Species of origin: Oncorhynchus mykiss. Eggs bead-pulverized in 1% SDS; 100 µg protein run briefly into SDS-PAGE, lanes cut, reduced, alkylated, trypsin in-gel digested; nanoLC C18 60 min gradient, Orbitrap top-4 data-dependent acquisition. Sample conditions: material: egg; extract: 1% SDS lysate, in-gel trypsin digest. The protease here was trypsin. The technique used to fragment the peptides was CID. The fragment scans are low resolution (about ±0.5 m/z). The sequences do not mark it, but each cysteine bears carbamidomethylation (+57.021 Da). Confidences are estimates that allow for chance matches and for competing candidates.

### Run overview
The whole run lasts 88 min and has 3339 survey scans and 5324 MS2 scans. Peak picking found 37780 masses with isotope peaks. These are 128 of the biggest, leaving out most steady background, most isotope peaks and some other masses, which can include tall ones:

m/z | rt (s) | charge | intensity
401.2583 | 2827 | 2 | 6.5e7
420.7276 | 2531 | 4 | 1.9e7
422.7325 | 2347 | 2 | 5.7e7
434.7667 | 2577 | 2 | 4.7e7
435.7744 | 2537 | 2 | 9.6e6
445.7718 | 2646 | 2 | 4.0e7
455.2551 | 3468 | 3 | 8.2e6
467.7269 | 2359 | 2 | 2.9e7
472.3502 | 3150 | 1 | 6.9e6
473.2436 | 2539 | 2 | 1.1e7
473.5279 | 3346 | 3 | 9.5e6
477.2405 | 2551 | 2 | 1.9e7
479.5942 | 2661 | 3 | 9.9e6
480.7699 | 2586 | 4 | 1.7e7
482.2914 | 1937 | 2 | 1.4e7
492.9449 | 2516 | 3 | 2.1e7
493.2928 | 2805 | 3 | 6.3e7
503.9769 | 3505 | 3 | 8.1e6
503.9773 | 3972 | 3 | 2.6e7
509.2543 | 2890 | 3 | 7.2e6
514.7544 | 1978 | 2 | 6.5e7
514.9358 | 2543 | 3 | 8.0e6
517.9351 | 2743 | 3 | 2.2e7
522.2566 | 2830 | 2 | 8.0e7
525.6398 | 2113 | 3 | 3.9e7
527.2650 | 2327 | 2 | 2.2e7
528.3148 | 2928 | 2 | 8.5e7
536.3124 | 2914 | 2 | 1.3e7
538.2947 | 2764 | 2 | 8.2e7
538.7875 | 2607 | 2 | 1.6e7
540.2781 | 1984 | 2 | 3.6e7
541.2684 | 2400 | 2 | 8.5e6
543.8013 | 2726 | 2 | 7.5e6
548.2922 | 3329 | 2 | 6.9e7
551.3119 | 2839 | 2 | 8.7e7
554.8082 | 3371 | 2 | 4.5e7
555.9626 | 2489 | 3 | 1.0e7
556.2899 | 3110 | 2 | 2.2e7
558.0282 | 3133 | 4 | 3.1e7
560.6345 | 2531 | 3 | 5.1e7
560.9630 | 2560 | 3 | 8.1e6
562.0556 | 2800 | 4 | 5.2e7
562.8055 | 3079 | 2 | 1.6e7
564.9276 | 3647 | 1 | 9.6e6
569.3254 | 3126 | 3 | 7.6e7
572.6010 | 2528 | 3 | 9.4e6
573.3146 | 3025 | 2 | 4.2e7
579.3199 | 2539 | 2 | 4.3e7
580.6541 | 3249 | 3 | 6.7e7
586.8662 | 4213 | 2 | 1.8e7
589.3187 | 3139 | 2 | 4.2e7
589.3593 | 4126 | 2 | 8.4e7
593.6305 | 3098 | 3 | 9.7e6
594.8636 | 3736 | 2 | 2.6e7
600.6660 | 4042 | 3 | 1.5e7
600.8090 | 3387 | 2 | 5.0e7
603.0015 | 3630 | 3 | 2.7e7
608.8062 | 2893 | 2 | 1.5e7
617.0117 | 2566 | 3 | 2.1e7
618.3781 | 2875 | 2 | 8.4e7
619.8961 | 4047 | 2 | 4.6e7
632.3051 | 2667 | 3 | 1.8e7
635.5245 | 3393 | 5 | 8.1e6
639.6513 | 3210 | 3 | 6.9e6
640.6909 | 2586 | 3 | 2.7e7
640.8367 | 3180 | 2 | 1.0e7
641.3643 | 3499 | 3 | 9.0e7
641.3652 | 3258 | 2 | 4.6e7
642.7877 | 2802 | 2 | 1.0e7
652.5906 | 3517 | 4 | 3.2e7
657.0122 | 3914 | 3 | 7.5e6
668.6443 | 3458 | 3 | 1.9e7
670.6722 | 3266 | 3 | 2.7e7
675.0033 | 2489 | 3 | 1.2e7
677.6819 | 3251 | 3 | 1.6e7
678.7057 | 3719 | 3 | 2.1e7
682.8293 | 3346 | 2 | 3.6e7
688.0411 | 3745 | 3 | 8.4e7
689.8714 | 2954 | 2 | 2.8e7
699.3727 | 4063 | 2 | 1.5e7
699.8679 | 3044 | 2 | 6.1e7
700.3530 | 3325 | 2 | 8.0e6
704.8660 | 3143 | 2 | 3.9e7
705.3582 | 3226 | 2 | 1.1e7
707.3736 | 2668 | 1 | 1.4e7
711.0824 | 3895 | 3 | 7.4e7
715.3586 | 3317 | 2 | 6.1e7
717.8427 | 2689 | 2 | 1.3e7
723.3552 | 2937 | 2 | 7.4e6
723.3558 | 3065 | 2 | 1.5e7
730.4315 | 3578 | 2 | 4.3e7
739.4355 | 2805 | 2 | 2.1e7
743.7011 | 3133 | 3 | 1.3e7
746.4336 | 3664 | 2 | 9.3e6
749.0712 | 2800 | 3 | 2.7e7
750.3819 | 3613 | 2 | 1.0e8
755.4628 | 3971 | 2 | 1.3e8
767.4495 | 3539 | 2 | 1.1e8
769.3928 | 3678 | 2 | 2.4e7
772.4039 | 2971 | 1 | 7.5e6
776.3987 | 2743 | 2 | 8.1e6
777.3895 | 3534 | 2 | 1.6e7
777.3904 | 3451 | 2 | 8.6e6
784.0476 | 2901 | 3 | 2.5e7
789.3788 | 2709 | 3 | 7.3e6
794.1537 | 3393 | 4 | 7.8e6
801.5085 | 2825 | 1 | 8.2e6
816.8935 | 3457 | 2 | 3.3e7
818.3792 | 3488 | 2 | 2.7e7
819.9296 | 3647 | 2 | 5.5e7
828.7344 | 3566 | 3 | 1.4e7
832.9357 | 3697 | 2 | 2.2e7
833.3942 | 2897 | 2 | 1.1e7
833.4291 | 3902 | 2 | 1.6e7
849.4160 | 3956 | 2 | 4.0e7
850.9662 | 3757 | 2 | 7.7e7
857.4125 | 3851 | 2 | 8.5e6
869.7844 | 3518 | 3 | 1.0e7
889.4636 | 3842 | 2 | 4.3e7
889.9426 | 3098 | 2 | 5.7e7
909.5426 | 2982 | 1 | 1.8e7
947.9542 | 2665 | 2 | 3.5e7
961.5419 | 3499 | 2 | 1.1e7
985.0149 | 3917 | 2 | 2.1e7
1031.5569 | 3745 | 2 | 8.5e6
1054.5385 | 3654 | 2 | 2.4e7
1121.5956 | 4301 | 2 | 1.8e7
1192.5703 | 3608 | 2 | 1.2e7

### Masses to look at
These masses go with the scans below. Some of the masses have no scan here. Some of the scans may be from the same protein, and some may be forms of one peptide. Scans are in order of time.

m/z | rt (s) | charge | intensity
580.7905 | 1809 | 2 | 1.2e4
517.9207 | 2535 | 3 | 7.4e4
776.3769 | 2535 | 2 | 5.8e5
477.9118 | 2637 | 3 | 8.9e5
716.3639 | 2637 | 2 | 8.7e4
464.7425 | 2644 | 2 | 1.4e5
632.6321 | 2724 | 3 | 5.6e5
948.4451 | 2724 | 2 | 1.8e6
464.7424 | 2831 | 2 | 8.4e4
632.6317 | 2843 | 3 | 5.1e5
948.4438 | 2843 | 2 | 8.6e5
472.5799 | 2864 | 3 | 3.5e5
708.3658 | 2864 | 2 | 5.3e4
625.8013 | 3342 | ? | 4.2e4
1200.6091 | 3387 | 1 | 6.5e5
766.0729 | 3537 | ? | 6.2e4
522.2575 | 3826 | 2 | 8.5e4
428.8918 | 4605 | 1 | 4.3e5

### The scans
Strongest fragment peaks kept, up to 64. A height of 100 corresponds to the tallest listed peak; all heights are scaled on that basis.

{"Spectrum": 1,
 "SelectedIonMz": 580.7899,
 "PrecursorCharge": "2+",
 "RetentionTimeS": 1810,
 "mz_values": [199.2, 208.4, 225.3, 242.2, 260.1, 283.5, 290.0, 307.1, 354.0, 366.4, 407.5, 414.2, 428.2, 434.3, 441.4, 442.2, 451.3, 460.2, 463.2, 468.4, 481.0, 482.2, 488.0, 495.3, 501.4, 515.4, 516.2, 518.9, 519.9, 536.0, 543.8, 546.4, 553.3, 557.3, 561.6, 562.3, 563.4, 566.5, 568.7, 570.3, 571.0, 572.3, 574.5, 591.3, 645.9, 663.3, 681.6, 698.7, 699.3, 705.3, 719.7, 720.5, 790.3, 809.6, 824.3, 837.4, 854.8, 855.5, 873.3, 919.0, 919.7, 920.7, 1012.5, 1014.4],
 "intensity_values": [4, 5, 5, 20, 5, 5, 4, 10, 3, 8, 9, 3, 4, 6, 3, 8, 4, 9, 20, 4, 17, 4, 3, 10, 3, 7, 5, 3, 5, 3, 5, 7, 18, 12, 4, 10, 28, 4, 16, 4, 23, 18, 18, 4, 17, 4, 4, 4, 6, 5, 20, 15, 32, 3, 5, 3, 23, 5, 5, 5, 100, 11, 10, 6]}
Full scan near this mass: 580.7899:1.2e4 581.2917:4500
Assignment: LQEAGAQGVCK
Assignment confidence: near certain, 99%
Alternative assignments: none
Protein: Vitellogenin (vtg1, Q92093)
What each peak is: 307.1 -> y2, 463.2 -> y4, 591.3 -> y5, 790.3 -> y8, 919.7 -> y9, 460.2 -> y9^2, 242.2 -> b2, 442.2 -> b4, 570.3 -> b6, 1014.4 -> b10, 553.3 -> b6-17, 837.4 -> b9-17, 414.2 -> a4, 920.7 -> y9 iso1

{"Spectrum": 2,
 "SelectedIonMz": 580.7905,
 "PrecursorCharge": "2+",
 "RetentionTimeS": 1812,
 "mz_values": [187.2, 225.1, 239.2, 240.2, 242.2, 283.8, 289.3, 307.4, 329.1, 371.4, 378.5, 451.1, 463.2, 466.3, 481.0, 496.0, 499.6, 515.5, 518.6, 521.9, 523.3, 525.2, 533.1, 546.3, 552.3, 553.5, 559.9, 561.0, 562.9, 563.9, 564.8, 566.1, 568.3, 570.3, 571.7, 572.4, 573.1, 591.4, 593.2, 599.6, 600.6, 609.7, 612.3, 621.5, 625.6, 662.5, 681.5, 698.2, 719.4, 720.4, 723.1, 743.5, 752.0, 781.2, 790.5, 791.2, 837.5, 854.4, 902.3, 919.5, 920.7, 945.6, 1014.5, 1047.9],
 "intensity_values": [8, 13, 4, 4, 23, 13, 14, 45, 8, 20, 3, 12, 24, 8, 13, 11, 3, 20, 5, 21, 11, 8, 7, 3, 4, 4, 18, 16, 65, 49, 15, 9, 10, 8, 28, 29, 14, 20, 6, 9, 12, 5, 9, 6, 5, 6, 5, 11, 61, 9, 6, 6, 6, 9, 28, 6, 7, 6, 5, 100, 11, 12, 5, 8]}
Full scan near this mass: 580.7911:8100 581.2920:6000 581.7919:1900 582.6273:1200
The same precursor as scan 1 and at about the same time. Recurring here: that scan's b2, b6, b10, y2, y4, y5, y8 and y9.
Assignment: LQEAGAQGVCK
Assignment confidence: near certain, 99%
Alternative assignments: none
Protein: Vitellogenin (vtg1, Q92093)
What each peak is: 307.4 -> y2, 463.2 -> y4, 591.4 -> y5, 662.5 -> y6, 719.4 -> y7, 790.5 -> y8, 919.5 -> y9, 242.2 -> b2, 371.4 -> b3, 570.3 -> b6, 854.4 -> b9, 1014.5 -> b10, 289.3 -> y2-18, 515.5 -> y10-18^2, 552.3 -> b6-18, 681.5 -> b7-17, 837.5 -> b9-17, 571.7 -> p-18^2, 720.4 -> y7 iso1, 920.7 -> y9 iso1

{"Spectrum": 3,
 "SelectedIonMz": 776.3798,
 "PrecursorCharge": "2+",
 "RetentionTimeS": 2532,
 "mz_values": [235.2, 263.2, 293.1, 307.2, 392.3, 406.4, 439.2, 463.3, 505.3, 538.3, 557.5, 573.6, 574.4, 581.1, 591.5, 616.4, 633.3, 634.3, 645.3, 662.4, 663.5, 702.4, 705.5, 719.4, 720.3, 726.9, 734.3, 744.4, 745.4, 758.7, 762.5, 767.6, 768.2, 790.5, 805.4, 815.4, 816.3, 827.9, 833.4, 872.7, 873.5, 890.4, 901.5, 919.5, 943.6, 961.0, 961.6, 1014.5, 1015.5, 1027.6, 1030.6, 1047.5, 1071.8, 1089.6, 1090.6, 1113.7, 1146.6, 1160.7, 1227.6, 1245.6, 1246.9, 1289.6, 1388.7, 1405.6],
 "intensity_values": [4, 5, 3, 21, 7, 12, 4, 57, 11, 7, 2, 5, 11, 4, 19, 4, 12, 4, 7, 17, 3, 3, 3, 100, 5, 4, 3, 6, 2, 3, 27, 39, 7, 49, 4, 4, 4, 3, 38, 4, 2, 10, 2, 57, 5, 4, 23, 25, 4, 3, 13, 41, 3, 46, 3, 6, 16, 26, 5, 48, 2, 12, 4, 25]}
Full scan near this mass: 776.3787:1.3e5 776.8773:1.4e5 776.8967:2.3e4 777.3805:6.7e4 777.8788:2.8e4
Compared with scan 2, this peptide measures about 391.18 Da heavier. Shared peaks include that scan's y2, y4, y5, y6, y7, y8 and y9. Moved by the same mass: scan 2's b2 to 633.3 (b5 here), b3 to 762.5 (b6 here), b6 to 961.6 (b9 here), b9 to 1245.6 (b12 here), b10 to 1405.6 (b13 here).
Assignment: VYELQEAGAQGVCK
Assignment confidence: near certain, 99%
Alternative assignments: none
Protein: Vitellogenin (vtg1, Q92093)
What each peak is: 307.2 -> y2, 406.4 -> y3, 463.3 -> y4, 591.5 -> y5, 662.4 -> y6, 719.4 -> y7, 790.5 -> y8, 919.5 -> y9, 1047.5 -> y10, 1160.7 -> y11, 581.1 -> y11^2, 1289.6 -> y12, 726.9 -> y13^2, 263.2 -> b2, 392.3 -> b3, 505.3 -> b4, 633.3 -> b5, 762.5 -> b6, 833.4 -> b7, 890.4 -> b8, 961.6 -> b9, 1089.6 -> b10, 1146.6 -> b11, 1245.6 -> b12, 1405.6 -> b13, 574.4 -> y5-17, 702.4 -> y7-17, 901.5 -> y9-18, 1030.6 -> y10-17, 616.4 -> b5-17, 744.4 -> b6-18, 815.4 -> b7-18, 943.6 -> b9-18, 1227.6 -> b12-18, 1388.7 -> b13-17, 235.2 -> a2, 734.3 -> a6, 805.4 -> a7, 767.6 -> p-18^2, 634.3 -> b5 iso1, 663.5 -> y6 iso1, 720.3 -> y7 iso1, 1090.6 -> b10 iso1

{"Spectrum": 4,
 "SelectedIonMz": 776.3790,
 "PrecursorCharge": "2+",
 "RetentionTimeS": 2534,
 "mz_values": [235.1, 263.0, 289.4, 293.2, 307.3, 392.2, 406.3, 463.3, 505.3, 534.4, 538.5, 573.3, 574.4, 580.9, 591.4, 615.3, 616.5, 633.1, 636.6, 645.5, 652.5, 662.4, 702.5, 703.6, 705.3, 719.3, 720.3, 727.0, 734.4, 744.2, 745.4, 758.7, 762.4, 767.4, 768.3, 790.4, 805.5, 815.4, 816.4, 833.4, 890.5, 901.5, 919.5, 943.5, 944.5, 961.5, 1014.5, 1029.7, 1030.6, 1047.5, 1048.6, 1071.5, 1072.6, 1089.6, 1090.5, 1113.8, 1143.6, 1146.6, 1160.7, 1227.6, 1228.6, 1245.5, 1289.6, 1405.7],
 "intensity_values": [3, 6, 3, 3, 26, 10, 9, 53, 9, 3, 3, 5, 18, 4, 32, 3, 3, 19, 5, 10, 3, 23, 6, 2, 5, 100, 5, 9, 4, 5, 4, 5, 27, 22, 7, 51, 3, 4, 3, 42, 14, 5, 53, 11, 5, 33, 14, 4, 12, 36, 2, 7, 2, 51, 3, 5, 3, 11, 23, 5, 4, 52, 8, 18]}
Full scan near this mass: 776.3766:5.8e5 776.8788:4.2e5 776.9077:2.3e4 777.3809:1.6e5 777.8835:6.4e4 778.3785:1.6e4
Same precursor as scan 3 and at about the same time. Shared peaks include that scan's y7, y8, y9, y10, y11, y11^2, y12 and y13^2.
Assignment: VYELQEAGAQGVCK
Assignment confidence: near certain, 99%
Alternative assignments: none
Protein: Vitellogenin (vtg1, Q92093)
What each peak is: 307.3 -> y2, 406.3 -> y3, 463.3 -> y4, 591.4 -> y5, 662.4 -> y6, 719.3 -> y7, 790.4 -> y8, 919.5 -> y9, 1047.5 -> y10, 1160.7 -> y11, 580.9 -> y11^2, 1289.6 -> y12, 645.5 -> y12^2, 727.0 -> y13^2, 392.2 -> b3, 505.3 -> b4, 762.4 -> b6, 833.4 -> b7, 890.5 -> b8, 961.5 -> b9, 1089.6 -> b10, 1146.6 -> b11, 1245.5 -> b12, 1405.7 -> b13, 573.3 -> y5-18, 574.4 -> y5-17, 702.5 -> y7-17, 901.5 -> y9-18, 1030.6 -> y10-17, 1143.6 -> y11-17, 615.3 -> b5-18, 616.5 -> b5-17, 815.4 -> b7-18, 943.5 -> b9-18, 1071.5 -> b10-18, 1227.6 -> b12-18, 235.1 -> a2, 734.4 -> a6, 805.5 -> a7, 767.4 -> p-18^2, 703.6 -> y7-17 iso1, 720.3 -> y7 iso1, 1048.6 -> y10 iso1, 1090.5 -> b10 iso1

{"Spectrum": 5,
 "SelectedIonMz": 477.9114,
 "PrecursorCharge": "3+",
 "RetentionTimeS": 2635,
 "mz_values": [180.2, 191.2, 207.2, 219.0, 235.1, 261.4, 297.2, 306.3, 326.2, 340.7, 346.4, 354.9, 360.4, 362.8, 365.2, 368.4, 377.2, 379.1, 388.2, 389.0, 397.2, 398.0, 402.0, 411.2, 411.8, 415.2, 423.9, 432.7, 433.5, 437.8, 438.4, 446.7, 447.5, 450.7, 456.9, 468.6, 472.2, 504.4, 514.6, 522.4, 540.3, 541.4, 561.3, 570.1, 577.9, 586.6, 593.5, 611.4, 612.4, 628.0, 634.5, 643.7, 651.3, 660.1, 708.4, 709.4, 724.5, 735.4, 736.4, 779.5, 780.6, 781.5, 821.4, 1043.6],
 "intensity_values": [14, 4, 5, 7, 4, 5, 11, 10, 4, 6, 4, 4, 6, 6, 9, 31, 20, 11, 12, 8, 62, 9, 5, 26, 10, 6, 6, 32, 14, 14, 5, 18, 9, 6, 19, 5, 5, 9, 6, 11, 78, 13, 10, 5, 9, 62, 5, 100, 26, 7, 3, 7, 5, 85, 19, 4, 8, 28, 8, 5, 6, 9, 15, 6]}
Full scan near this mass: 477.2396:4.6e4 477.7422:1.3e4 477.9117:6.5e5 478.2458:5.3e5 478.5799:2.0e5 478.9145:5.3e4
Assignment: IM[Oxidation]KDFGLAYTEK
Assignment confidence: near certain, 99%
Alternative assignments: none
Protein: Vitellogenin (vtg1, Q92093)
What each peak is: 377.2 -> y3, 540.3 -> y4, 611.4 -> y5, 306.3 -> y5^2, 724.5 -> y6, 362.8 -> y6^2, 781.5 -> y7, 1043.6 -> y9, 522.4 -> y9^2, 586.6 -> y10^2, 660.1 -> y11^2, 504.4 -> b4, 651.3 -> b5, 326.2 -> b5^2, 708.4 -> b6, 354.9 -> b6^2, 821.4 -> b7, 411.2 -> b7^2, 446.7 -> b8^2, 437.8 -> b8-18^2, 541.4 -> y4 iso1, 612.4 -> y5 iso1, 709.4 -> b6 iso1

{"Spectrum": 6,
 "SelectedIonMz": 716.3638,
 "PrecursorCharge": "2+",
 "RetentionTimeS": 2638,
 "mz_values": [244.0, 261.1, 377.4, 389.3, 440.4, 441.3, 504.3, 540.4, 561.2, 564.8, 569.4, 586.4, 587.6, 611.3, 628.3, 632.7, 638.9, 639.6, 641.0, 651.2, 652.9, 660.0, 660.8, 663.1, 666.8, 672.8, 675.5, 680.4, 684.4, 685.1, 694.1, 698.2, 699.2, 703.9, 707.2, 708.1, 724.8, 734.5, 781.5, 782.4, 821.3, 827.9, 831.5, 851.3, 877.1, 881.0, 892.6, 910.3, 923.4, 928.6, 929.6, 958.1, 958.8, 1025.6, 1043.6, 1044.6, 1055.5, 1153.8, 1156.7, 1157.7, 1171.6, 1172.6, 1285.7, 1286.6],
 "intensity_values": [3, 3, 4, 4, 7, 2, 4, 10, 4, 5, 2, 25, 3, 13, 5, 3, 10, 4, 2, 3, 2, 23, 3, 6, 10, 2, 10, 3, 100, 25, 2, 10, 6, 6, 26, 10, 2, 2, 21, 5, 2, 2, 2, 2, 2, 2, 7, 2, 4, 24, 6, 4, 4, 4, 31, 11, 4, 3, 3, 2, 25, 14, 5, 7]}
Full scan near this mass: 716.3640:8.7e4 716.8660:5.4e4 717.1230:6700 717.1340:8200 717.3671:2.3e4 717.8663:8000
The same neutral mass as scan 5, at another charge and at about the same time. The peaks in common include scan 5's b4, y3, y4, y5, y7, y9, y10^2 and y11^2.
Assignment: IM[Oxidation]KDFGLAYTEK
Assignment confidence: near certain, 99%
Alternative assignments: none
Protein: Vitellogenin (vtg1, Q92093)
What each peak is: 377.4 -> y3, 540.4 -> y4, 611.3 -> y5, 781.5 -> y7, 928.6 -> y8, 1043.6 -> y9, 1171.6 -> y10, 586.4 -> y10^2, 660.0 -> y11^2, 261.1 -> b2, 389.3 -> b3, 504.3 -> b4, 892.6 -> b8, 1055.5 -> b9, 1156.7 -> b10, 1285.7 -> b11, 1025.6 -> y9-18, 680.4 -> a6, 707.2 -> p-18^2, 782.4 -> y7 iso1, 929.6 -> y8 iso1, 1044.6 -> y9 iso1, 1157.7 -> b10 iso1, 1172.6 -> y10 iso1

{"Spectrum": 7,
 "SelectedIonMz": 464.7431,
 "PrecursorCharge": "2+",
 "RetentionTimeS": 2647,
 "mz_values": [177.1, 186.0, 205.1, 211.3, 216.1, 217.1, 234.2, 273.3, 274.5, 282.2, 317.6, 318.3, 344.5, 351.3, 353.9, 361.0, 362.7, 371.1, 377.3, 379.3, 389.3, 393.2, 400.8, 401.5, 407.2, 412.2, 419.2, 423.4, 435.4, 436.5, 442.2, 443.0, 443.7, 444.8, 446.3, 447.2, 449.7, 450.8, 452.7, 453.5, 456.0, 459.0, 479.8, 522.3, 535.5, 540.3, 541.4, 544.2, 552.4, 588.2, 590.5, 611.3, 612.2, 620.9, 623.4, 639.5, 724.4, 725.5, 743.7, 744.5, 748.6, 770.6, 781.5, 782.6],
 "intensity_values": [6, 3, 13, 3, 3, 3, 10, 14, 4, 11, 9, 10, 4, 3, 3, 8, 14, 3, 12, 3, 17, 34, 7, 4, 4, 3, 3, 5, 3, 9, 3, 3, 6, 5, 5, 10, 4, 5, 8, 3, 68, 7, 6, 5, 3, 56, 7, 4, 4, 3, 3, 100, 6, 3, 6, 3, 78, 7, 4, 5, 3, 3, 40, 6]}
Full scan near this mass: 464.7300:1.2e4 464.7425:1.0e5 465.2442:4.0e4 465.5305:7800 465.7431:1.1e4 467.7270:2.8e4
Against scan 5, this peptide measures about 503.24 Da lighter. The peaks in common include that scan's y3, y4, y5, y6, y6^2 and y7. Moved by the same mass: scan 5's b6 to 205.1 (b2 here), b7 to 318.3 (b3 here).
Assignment: FGLAYTEK
Assignment confidence: near certain, 99%
Alternative assignments: none
Protein: Vitellogenin (vtg1, Q92093)
What each peak is: 377.3 -> y3, 540.3 -> y4, 611.3 -> y5, 724.4 -> y6, 362.7 -> y6^2, 781.5 -> y7, 205.1 -> b2, 318.3 -> b3, 389.3 -> b4, 552.4 -> b5, 522.3 -> y4-18, 177.1 -> a2, 456.0 -> p-18^2, 541.4 -> y4 iso1, 612.2 -> y5 iso1, 725.5 -> y6 iso1, 782.6 -> y7 iso1

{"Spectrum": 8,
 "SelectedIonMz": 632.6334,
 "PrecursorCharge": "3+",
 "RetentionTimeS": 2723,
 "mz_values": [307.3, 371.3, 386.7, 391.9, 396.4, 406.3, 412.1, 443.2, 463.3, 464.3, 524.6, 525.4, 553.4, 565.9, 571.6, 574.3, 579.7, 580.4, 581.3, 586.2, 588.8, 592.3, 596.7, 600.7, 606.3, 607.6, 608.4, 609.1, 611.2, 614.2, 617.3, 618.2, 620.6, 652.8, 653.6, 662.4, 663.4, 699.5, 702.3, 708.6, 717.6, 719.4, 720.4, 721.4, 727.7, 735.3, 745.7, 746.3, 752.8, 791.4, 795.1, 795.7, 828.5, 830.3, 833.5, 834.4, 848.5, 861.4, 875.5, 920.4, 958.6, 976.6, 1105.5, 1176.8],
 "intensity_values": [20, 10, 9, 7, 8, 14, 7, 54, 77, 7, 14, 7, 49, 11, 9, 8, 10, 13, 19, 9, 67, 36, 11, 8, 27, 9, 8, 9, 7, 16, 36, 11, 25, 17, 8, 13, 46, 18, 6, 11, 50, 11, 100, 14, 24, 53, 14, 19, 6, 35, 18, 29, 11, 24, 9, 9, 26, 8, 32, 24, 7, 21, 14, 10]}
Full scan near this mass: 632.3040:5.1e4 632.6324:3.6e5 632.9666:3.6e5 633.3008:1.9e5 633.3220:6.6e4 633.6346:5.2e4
Against scan 3, this peptide measures about 344.13 Da heavier. Recurring here: scan 3's y2, y3, y4 and y11^2.
Assignment: TQNVYELQEAGAQ[Deamidated]GVCK
Assignment confidence: near certain, 99%
Alternative assignments: none
Protein: Vitellogenin (vtg1, Q92093)
What each peak is: 307.3 -> y2, 406.3 -> y3, 463.3 -> y4, 592.3 -> y5, 663.4 -> y6, 720.4 -> y7, 791.4 -> y8, 396.4 -> y8^2, 920.4 -> y9, 581.3 -> y11^2, 443.2 -> b4, 606.3 -> b5, 735.3 -> b6, 848.5 -> b7, 976.6 -> b8, 1105.5 -> b9, 553.4 -> b9^2, 588.8 -> b10^2, 617.3 -> b11^2, 652.8 -> b12^2, 717.6 -> b13^2, 795.7 -> b15^2, 875.5 -> b16^2, 574.3 -> y5-18, 958.6 -> b8-18, 608.4 -> b11-18^2, 708.6 -> b13-18^2, 464.3 -> y4 iso1, 721.4 -> y7 iso1

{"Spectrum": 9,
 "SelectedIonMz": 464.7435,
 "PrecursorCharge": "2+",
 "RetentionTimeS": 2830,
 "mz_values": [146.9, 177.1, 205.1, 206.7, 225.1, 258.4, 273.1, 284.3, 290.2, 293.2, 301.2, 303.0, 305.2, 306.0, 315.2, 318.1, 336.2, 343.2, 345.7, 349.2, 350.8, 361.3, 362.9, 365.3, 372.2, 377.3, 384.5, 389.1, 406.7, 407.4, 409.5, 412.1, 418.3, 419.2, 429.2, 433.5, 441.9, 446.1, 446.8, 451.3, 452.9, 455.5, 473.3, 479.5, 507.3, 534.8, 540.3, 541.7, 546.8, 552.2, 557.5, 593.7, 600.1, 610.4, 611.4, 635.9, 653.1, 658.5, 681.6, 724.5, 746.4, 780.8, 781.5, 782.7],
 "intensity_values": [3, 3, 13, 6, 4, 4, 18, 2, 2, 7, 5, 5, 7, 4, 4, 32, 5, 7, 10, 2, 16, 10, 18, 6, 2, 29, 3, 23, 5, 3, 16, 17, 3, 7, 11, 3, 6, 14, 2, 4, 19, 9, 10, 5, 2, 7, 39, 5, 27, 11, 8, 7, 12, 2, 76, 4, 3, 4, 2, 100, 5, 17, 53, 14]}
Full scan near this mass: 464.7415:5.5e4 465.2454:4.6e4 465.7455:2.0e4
The same precursor as scan 7, but 3 min later. The peaks in common include that scan's b4, b5, y3, y4, y5, y6, y6^2 and y7.
Assignment: FGLAYTEK
Assignment confidence: near certain, 99%
Alternative assignments: none
Protein: Vitellogenin (vtg1, Q92093)
What each peak is: 377.3 -> y3, 540.3 -> y4, 611.4 -> y5, 724.5 -> y6, 362.9 -> y6^2, 781.5 -> y7, 205.1 -> b2, 318.1 -> b3, 389.1 -> b4, 552.2 -> b5, 177.1 -> a2, 290.2 -> a3, 361.3 -> a4, 782.7 -> y7 iso1

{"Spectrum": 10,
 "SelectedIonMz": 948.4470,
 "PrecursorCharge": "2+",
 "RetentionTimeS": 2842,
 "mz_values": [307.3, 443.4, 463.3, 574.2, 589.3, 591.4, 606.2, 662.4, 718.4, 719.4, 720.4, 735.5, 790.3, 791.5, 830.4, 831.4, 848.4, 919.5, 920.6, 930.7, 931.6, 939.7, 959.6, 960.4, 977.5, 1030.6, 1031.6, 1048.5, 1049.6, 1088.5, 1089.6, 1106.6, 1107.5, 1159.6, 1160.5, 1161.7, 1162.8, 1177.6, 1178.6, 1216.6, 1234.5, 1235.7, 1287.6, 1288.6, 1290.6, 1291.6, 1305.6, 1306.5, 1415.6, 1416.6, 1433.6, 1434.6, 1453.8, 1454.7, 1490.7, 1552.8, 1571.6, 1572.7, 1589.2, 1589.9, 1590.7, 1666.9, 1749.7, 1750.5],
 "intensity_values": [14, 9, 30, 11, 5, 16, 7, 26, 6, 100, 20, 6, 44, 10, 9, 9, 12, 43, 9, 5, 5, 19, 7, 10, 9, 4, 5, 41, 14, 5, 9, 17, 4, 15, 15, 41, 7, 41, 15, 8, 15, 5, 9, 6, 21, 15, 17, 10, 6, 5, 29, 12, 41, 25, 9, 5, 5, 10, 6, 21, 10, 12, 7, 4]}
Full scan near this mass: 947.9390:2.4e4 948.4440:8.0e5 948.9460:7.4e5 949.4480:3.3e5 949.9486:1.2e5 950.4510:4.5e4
The same neutral mass as scan 8, in a different charge state, but 2 min later. A modification may sit on another residue here, which would move the fragments between the two sites. The peaks in common include that scan's b4, b5, b6, b7, y2 and y4.
Assignment: TQNVYELQ[Deamidated]EAGAQGVCK
Assignment confidence: near certain, 99%
Alternative assignments: none
Protein: Vitellogenin (vtg1, Q92093)
What each peak is: 307.3 -> y2, 463.3 -> y4, 591.4 -> y5, 662.4 -> y6, 719.4 -> y7, 790.3 -> y8, 919.5 -> y9, 1048.5 -> y10, 1161.7 -> y11, 1290.6 -> y12, 1453.8 -> y13, 1552.8 -> y14, 1666.9 -> y15, 443.4 -> b4, 606.2 -> b5, 735.5 -> b6, 848.4 -> b7, 977.5 -> b8, 1106.6 -> b9, 1177.6 -> b10, 1234.5 -> b11, 1305.6 -> b12, 1433.6 -> b13, 1490.7 -> b14, 1589.9 -> b15, 1749.7 -> b16, 1030.6 -> y10-18, 1031.6 -> y10-17, 589.3 -> b5-17, 830.4 -> b7-18, 831.4 -> b7-17, 959.6 -> b8-18, 960.4 -> b8-17, 1088.5 -> b9-18, 1089.6 -> b9-17, 1159.6 -> b10-18, 1216.6 -> b11-18, 1287.6 -> b12-18, 1415.6 -> b13-18, 939.7 -> p-18^2, 720.4 -> y7 iso1, 791.5 -> y8 iso1, 920.6 -> y9 iso1, 1049.6 -> y10 iso1, 1107.5 -> b9 iso1, 1162.8 -> y11 iso1, 1178.6 -> b10 iso1, 1291.6 -> y12 iso1, 1306.5 -> b12 iso1, 1434.6 -> b13 iso1, 1454.7 -> y13 iso1, 1590.7 -> b15 iso1

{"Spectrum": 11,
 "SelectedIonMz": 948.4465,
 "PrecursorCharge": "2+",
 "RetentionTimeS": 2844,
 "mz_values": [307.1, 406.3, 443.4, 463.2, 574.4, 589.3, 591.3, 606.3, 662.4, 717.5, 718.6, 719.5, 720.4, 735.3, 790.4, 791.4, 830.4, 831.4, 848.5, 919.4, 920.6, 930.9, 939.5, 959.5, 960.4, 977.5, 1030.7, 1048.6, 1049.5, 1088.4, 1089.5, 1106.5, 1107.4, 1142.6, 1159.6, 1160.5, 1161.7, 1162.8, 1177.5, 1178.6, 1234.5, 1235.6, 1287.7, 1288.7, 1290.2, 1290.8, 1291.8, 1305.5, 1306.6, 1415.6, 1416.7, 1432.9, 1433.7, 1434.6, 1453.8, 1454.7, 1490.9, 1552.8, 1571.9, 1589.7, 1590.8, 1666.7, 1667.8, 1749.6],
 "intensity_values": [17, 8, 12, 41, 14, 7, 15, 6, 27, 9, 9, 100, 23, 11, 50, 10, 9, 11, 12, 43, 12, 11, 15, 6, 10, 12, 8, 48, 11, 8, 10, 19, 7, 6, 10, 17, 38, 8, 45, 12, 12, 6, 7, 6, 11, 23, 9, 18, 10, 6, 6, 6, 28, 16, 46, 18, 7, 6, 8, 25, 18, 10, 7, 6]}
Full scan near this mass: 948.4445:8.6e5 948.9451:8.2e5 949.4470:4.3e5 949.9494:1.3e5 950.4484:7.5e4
Same neutral mass as scan 8, at another charge, but 2 min later. A modification may sit on another residue here, which would move the fragments between the two sites. Shared peaks include that scan's b4, b5, b6, b7, y2, y3 and y4.
Assignment: TQNVYELQ[Deamidated]EAGAQGVCK
Assignment confidence: near certain, 99%
Alternative assignments: none
Protein: Vitellogenin (vtg1, Q92093)
What each peak is: 307.1 -> y2, 406.3 -> y3, 463.2 -> y4, 591.3 -> y5, 662.4 -> y6, 719.5 -> y7, 790.4 -> y8, 919.4 -> y9, 1048.6 -> y10, 1161.7 -> y11, 1453.8 -> y13, 1552.8 -> y14, 1666.7 -> y15, 443.4 -> b4, 606.3 -> b5, 735.3 -> b6, 848.5 -> b7, 977.5 -> b8, 1106.5 -> b9, 1177.5 -> b10, 1234.5 -> b11, 1305.5 -> b12, 1433.7 -> b13, 1589.7 -> b15, 1749.6 -> b16, 718.6 -> y13-18^2, 589.3 -> b5-17, 830.4 -> b7-18, 831.4 -> b7-17, 959.5 -> b8-18, 960.4 -> b8-17, 1088.4 -> b9-18, 1089.5 -> b9-17, 1159.6 -> b10-18, 1160.5 -> b10-17, 1287.7 -> b12-18, 1415.6 -> b13-18, 1416.7 -> b13-17, 939.5 -> p-18^2, 720.4 -> y7 iso1, 791.4 -> y8 iso1, 920.6 -> y9 iso1, 1049.5 -> y10 iso1, 1107.4 -> b9 iso1, 1162.8 -> y11 iso1, 1178.6 -> b10 iso1, 1235.6 -> b11 iso1, 1306.6 -> b12 iso1, 1434.6 -> b13 iso1, 1454.7 -> y13 iso1, 1590.8 -> b15 iso1, 1667.8 -> y15 iso1

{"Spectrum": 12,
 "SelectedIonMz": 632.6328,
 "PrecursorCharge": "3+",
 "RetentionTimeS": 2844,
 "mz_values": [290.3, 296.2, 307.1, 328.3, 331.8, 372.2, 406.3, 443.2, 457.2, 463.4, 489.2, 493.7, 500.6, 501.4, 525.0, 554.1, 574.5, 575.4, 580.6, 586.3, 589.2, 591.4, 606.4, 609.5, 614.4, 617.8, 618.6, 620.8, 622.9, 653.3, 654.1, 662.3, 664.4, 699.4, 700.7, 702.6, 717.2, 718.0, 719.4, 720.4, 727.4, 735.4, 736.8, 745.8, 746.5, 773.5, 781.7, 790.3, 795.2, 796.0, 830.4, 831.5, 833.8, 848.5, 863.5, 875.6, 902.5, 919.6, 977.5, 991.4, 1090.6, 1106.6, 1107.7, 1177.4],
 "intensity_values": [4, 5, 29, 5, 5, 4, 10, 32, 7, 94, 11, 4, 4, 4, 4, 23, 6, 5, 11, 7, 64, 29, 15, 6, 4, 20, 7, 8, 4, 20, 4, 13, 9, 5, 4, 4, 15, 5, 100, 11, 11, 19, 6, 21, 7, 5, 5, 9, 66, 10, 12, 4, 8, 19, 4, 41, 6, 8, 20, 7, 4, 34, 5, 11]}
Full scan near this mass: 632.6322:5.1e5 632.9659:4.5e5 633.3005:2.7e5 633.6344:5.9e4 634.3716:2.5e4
The same precursor as scan 8, but 2 min later. A modification may sit on another residue here, which would move the fragments between the two sites. Recurring here: that scan's b7, b10^2, b11^2, b12^2, b16^2, y2, y3 and y4.
Assignment: TQNVYELQ[Deamidated]EAGAQGVCK
Assignment confidence: near certain, 99%
Alternative assignments: none
Protein: Vitellogenin (vtg1, Q92093)
What each peak is: 307.1 -> y2, 406.3 -> y3, 463.4 -> y4, 591.4 -> y5, 296.2 -> y5^2, 662.3 -> y6, 331.8 -> y6^2, 719.4 -> y7, 790.3 -> y8, 919.6 -> y9, 525.0 -> y10^2, 727.4 -> y13^2, 833.8 -> y15^2, 443.2 -> b4, 606.4 -> b5, 735.4 -> b6, 848.5 -> b7, 977.5 -> b8, 489.2 -> b8^2, 1106.6 -> b9, 554.1 -> b9^2, 1177.4 -> b10, 589.2 -> b10^2, 617.8 -> b11^2, 653.3 -> b12^2, 745.8 -> b14^2, 795.2 -> b15^2, 875.6 -> b16^2, 902.5 -> y9-17, 830.4 -> b7-18, 736.8 -> b14-18^2, 720.4 -> y7 iso1, 1107.7 -> b9 iso1

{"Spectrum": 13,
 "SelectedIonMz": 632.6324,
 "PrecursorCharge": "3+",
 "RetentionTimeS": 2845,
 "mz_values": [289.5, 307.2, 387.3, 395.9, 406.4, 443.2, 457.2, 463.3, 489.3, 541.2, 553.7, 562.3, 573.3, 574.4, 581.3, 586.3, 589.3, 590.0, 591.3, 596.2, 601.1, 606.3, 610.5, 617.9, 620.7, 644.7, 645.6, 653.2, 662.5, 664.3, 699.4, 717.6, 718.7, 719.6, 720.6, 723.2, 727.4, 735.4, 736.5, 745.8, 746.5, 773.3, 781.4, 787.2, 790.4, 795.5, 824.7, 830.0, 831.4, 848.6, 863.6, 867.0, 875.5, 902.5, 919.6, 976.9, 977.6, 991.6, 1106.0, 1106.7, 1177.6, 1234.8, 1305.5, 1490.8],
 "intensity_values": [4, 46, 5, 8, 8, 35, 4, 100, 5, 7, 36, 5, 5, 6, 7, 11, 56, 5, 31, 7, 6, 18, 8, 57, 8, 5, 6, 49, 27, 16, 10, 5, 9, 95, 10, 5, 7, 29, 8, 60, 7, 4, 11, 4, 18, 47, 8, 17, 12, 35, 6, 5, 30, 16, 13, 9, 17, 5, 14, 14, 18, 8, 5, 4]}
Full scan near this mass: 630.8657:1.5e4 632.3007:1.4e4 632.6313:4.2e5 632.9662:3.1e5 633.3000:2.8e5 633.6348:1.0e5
The same precursor as scan 12 and at about the same time. Recurring here: that scan's y3, y4, y5, y6, y7, y8, y9 and y13^2.
Assignment: TQNVYELQ[Deamidated]EAGAQGVCK
Assignment confidence: near certain, 99%
Alternative assignments: none
Protein: Vitellogenin (vtg1, Q92093)
What each peak is: 307.2 -> y2, 406.4 -> y3, 463.3 -> y4, 591.3 -> y5, 662.5 -> y6, 719.6 -> y7, 790.4 -> y8, 395.9 -> y8^2, 919.6 -> y9, 581.3 -> y11^2, 727.4 -> y13^2, 443.2 -> b4, 606.3 -> b5, 735.4 -> b6, 848.6 -> b7, 977.6 -> b8, 489.3 -> b8^2, 1106.7 -> b9, 553.7 -> b9^2, 1177.6 -> b10, 589.3 -> b10^2, 1234.8 -> b11, 617.9 -> b11^2, 1305.5 -> b12, 653.2 -> b12^2, 1490.8 -> b14, 745.8 -> b14^2, 795.5 -> b15^2, 875.5 -> b16^2, 574.4 -> y5-17, 902.5 -> y9-17, 831.4 -> b7-17, 720.6 -> y7 iso1, 736.5 -> b6 iso1

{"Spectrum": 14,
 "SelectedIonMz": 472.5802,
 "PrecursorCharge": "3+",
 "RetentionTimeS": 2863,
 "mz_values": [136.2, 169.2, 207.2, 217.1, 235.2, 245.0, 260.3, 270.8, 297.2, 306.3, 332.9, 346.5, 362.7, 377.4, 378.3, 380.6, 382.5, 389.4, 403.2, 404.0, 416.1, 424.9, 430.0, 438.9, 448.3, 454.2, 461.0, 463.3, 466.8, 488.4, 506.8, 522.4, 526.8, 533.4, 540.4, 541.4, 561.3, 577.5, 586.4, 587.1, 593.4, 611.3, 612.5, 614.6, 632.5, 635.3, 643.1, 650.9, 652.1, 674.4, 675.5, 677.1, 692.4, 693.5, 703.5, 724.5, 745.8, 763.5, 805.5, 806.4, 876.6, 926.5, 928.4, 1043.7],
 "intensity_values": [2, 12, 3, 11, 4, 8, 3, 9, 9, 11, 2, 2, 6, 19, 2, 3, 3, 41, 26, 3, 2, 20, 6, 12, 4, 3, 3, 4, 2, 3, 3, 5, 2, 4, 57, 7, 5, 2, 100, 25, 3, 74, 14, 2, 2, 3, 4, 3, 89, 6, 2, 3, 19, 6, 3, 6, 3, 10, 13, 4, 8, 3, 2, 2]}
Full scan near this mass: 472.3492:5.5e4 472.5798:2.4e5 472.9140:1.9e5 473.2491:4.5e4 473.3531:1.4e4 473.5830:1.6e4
Against scan 5, this peptide measures about 15.99 Da lighter. Shared peaks include scan 5's y3, y4, y5, y5^2, y6, y6^2, y9 and y10^2. Moved by the same mass, divided by the ion's charge: that scan's b4 to 488.4, b6 to 692.4, b7 to 805.5, b7^2 to 403.2, b8^2 to 438.9.
Assignment: IMKDFGLAYTEK
Assignment confidence: near certain, 99%
Alternative assignments: none
Protein: Vitellogenin (vtg1, Q92093)
What each peak is: 377.4 -> y3, 540.4 -> y4, 270.8 -> y4^2, 611.3 -> y5, 306.3 -> y5^2, 724.5 -> y6, 362.7 -> y6^2, 1043.7 -> y9, 586.4 -> y10^2, 652.1 -> y11^2, 488.4 -> b4, 692.4 -> b6, 805.5 -> b7, 403.2 -> b7^2, 876.6 -> b8, 438.9 -> b8^2, 593.4 -> y5-18, 763.5 -> y7-18, 674.4 -> b6-18, 136.2 -> imm Y, 378.3 -> y3 iso1, 541.4 -> y4 iso1, 612.5 -> y5 iso1, 675.5 -> b6-18 iso1, 693.5 -> b6 iso1, 806.4 -> b7 iso1

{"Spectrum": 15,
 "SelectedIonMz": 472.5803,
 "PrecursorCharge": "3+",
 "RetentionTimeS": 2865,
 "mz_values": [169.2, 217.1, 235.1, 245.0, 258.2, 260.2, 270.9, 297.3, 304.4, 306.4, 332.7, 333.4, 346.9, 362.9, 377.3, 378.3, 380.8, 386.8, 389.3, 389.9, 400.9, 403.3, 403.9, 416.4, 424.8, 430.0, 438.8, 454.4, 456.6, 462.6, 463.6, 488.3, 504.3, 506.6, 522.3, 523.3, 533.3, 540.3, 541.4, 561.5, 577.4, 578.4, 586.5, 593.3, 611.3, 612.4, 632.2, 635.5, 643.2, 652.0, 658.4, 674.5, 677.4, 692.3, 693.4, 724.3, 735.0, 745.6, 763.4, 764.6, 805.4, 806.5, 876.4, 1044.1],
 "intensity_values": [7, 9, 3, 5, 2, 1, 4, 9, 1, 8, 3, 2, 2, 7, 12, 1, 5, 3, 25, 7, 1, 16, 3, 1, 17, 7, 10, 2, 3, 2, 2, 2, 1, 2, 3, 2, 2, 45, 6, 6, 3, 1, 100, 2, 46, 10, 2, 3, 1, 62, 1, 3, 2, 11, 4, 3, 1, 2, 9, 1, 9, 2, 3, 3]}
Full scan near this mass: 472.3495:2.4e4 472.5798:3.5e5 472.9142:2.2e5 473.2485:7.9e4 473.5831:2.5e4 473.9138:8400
Same precursor as scan 14 and at about the same time. Recurring here: that scan's b8^2, y3, y4, y5, y6, y6^2, y10^2 and y11^2.
Assignment: IMKDFGLAYTEK
Assignment confidence: near certain, 99%
Alternative assignments: none
Protein: Vitellogenin (vtg1, Q92093)
What each peak is: 377.3 -> y3, 540.3 -> y4, 611.3 -> y5, 724.3 -> y6, 362.9 -> y6^2, 586.5 -> y10^2, 652.0 -> y11^2, 692.3 -> b6, 805.4 -> b7, 403.3 -> b7^2, 876.4 -> b8, 438.8 -> b8^2, 593.3 -> y5-18, 763.4 -> y7-18, 577.4 -> y10-18^2, 217.1 -> a2, 378.3 -> y3 iso1, 541.4 -> y4 iso1, 612.4 -> y5 iso1, 693.4 -> b6 iso1, 764.6 -> y7-18 iso1, 806.5 -> b7 iso1

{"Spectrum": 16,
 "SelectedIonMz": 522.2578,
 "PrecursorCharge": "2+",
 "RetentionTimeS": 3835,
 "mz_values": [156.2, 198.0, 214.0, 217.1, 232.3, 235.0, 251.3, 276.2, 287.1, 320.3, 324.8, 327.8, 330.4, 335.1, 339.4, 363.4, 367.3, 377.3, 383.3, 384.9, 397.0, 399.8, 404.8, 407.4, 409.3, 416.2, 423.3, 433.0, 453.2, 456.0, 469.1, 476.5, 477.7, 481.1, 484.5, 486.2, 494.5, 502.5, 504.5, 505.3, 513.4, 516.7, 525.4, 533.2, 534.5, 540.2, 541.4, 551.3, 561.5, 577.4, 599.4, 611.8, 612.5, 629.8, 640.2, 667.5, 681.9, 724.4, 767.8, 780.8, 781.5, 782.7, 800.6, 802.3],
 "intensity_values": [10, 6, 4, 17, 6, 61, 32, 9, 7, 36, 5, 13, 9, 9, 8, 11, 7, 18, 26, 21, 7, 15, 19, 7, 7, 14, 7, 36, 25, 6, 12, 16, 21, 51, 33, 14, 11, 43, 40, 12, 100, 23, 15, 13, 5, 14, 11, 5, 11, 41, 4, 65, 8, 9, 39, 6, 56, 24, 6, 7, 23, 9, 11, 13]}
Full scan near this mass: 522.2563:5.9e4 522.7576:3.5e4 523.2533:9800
Relative to scan 9, this peptide measures about 115.03 Da heavier. Recurring here: scan 9's y3, y6 and y7. Moved by the same mass: that scan's b2 to 320.3 (b3 here), b4 to 504.5 (b5 here), b5 to 667.5 (b6 here).
Assignment: DFGLAYTEK
Assignment confidence: near certain, 99%
Alternative assignments: none
Protein: Vitellogenin (vtg1, Q92093)
What each peak is: 276.2 -> y2, 377.3 -> y3, 724.4 -> y6, 781.5 -> y7, 320.3 -> b3, 504.5 -> b5, 667.5 -> b6, 486.2 -> b5-18, 235.0 -> a2, 513.4 -> p-18^2, 782.7 -> y7 iso1

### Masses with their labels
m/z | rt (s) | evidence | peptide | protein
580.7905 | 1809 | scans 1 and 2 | LQEAGAQGVCK | vtg1
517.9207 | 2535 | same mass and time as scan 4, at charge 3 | VYELQEAGAQGVCK | vtg1
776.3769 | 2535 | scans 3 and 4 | VYELQEAGAQGVCK | vtg1
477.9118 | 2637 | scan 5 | IM[Oxidation]KDFGLAYTEK | vtg1
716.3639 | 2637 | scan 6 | IM[Oxidation]KDFGLAYTEK | vtg1
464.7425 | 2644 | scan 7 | FGLAYTEK | vtg1
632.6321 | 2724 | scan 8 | TQNVYELQEAGAQ[Deamidated]GVCK | vtg1
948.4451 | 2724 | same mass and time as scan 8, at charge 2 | TQNVYELQEAGAQ[Deamidated]GVCK | vtg1
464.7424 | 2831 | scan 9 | FGLAYTEK | vtg1
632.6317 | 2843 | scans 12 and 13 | TQNVYELQ[Deamidated]EAGAQGVCK | vtg1
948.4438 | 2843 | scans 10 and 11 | TQNVYELQ[Deamidated]EAGAQGVCK | vtg1
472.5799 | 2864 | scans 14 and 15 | IMKDFGLAYTEK | vtg1
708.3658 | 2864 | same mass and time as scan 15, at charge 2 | IMKDFGLAYTEK | vtg1
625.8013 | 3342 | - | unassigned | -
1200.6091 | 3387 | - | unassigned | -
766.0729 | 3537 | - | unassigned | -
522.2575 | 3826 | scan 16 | DFGLAYTEK | vtg1
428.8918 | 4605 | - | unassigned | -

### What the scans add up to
- Scans 1, 2, 3, 4, 5, 6, 7, 8, 9, 10, 11, 12, 13, 14, 15 and 16: 6 peptides of Vitellogenin (vtg1, Q92093). These scans cover residues 147-163 and 192-203 of its 1659 residues.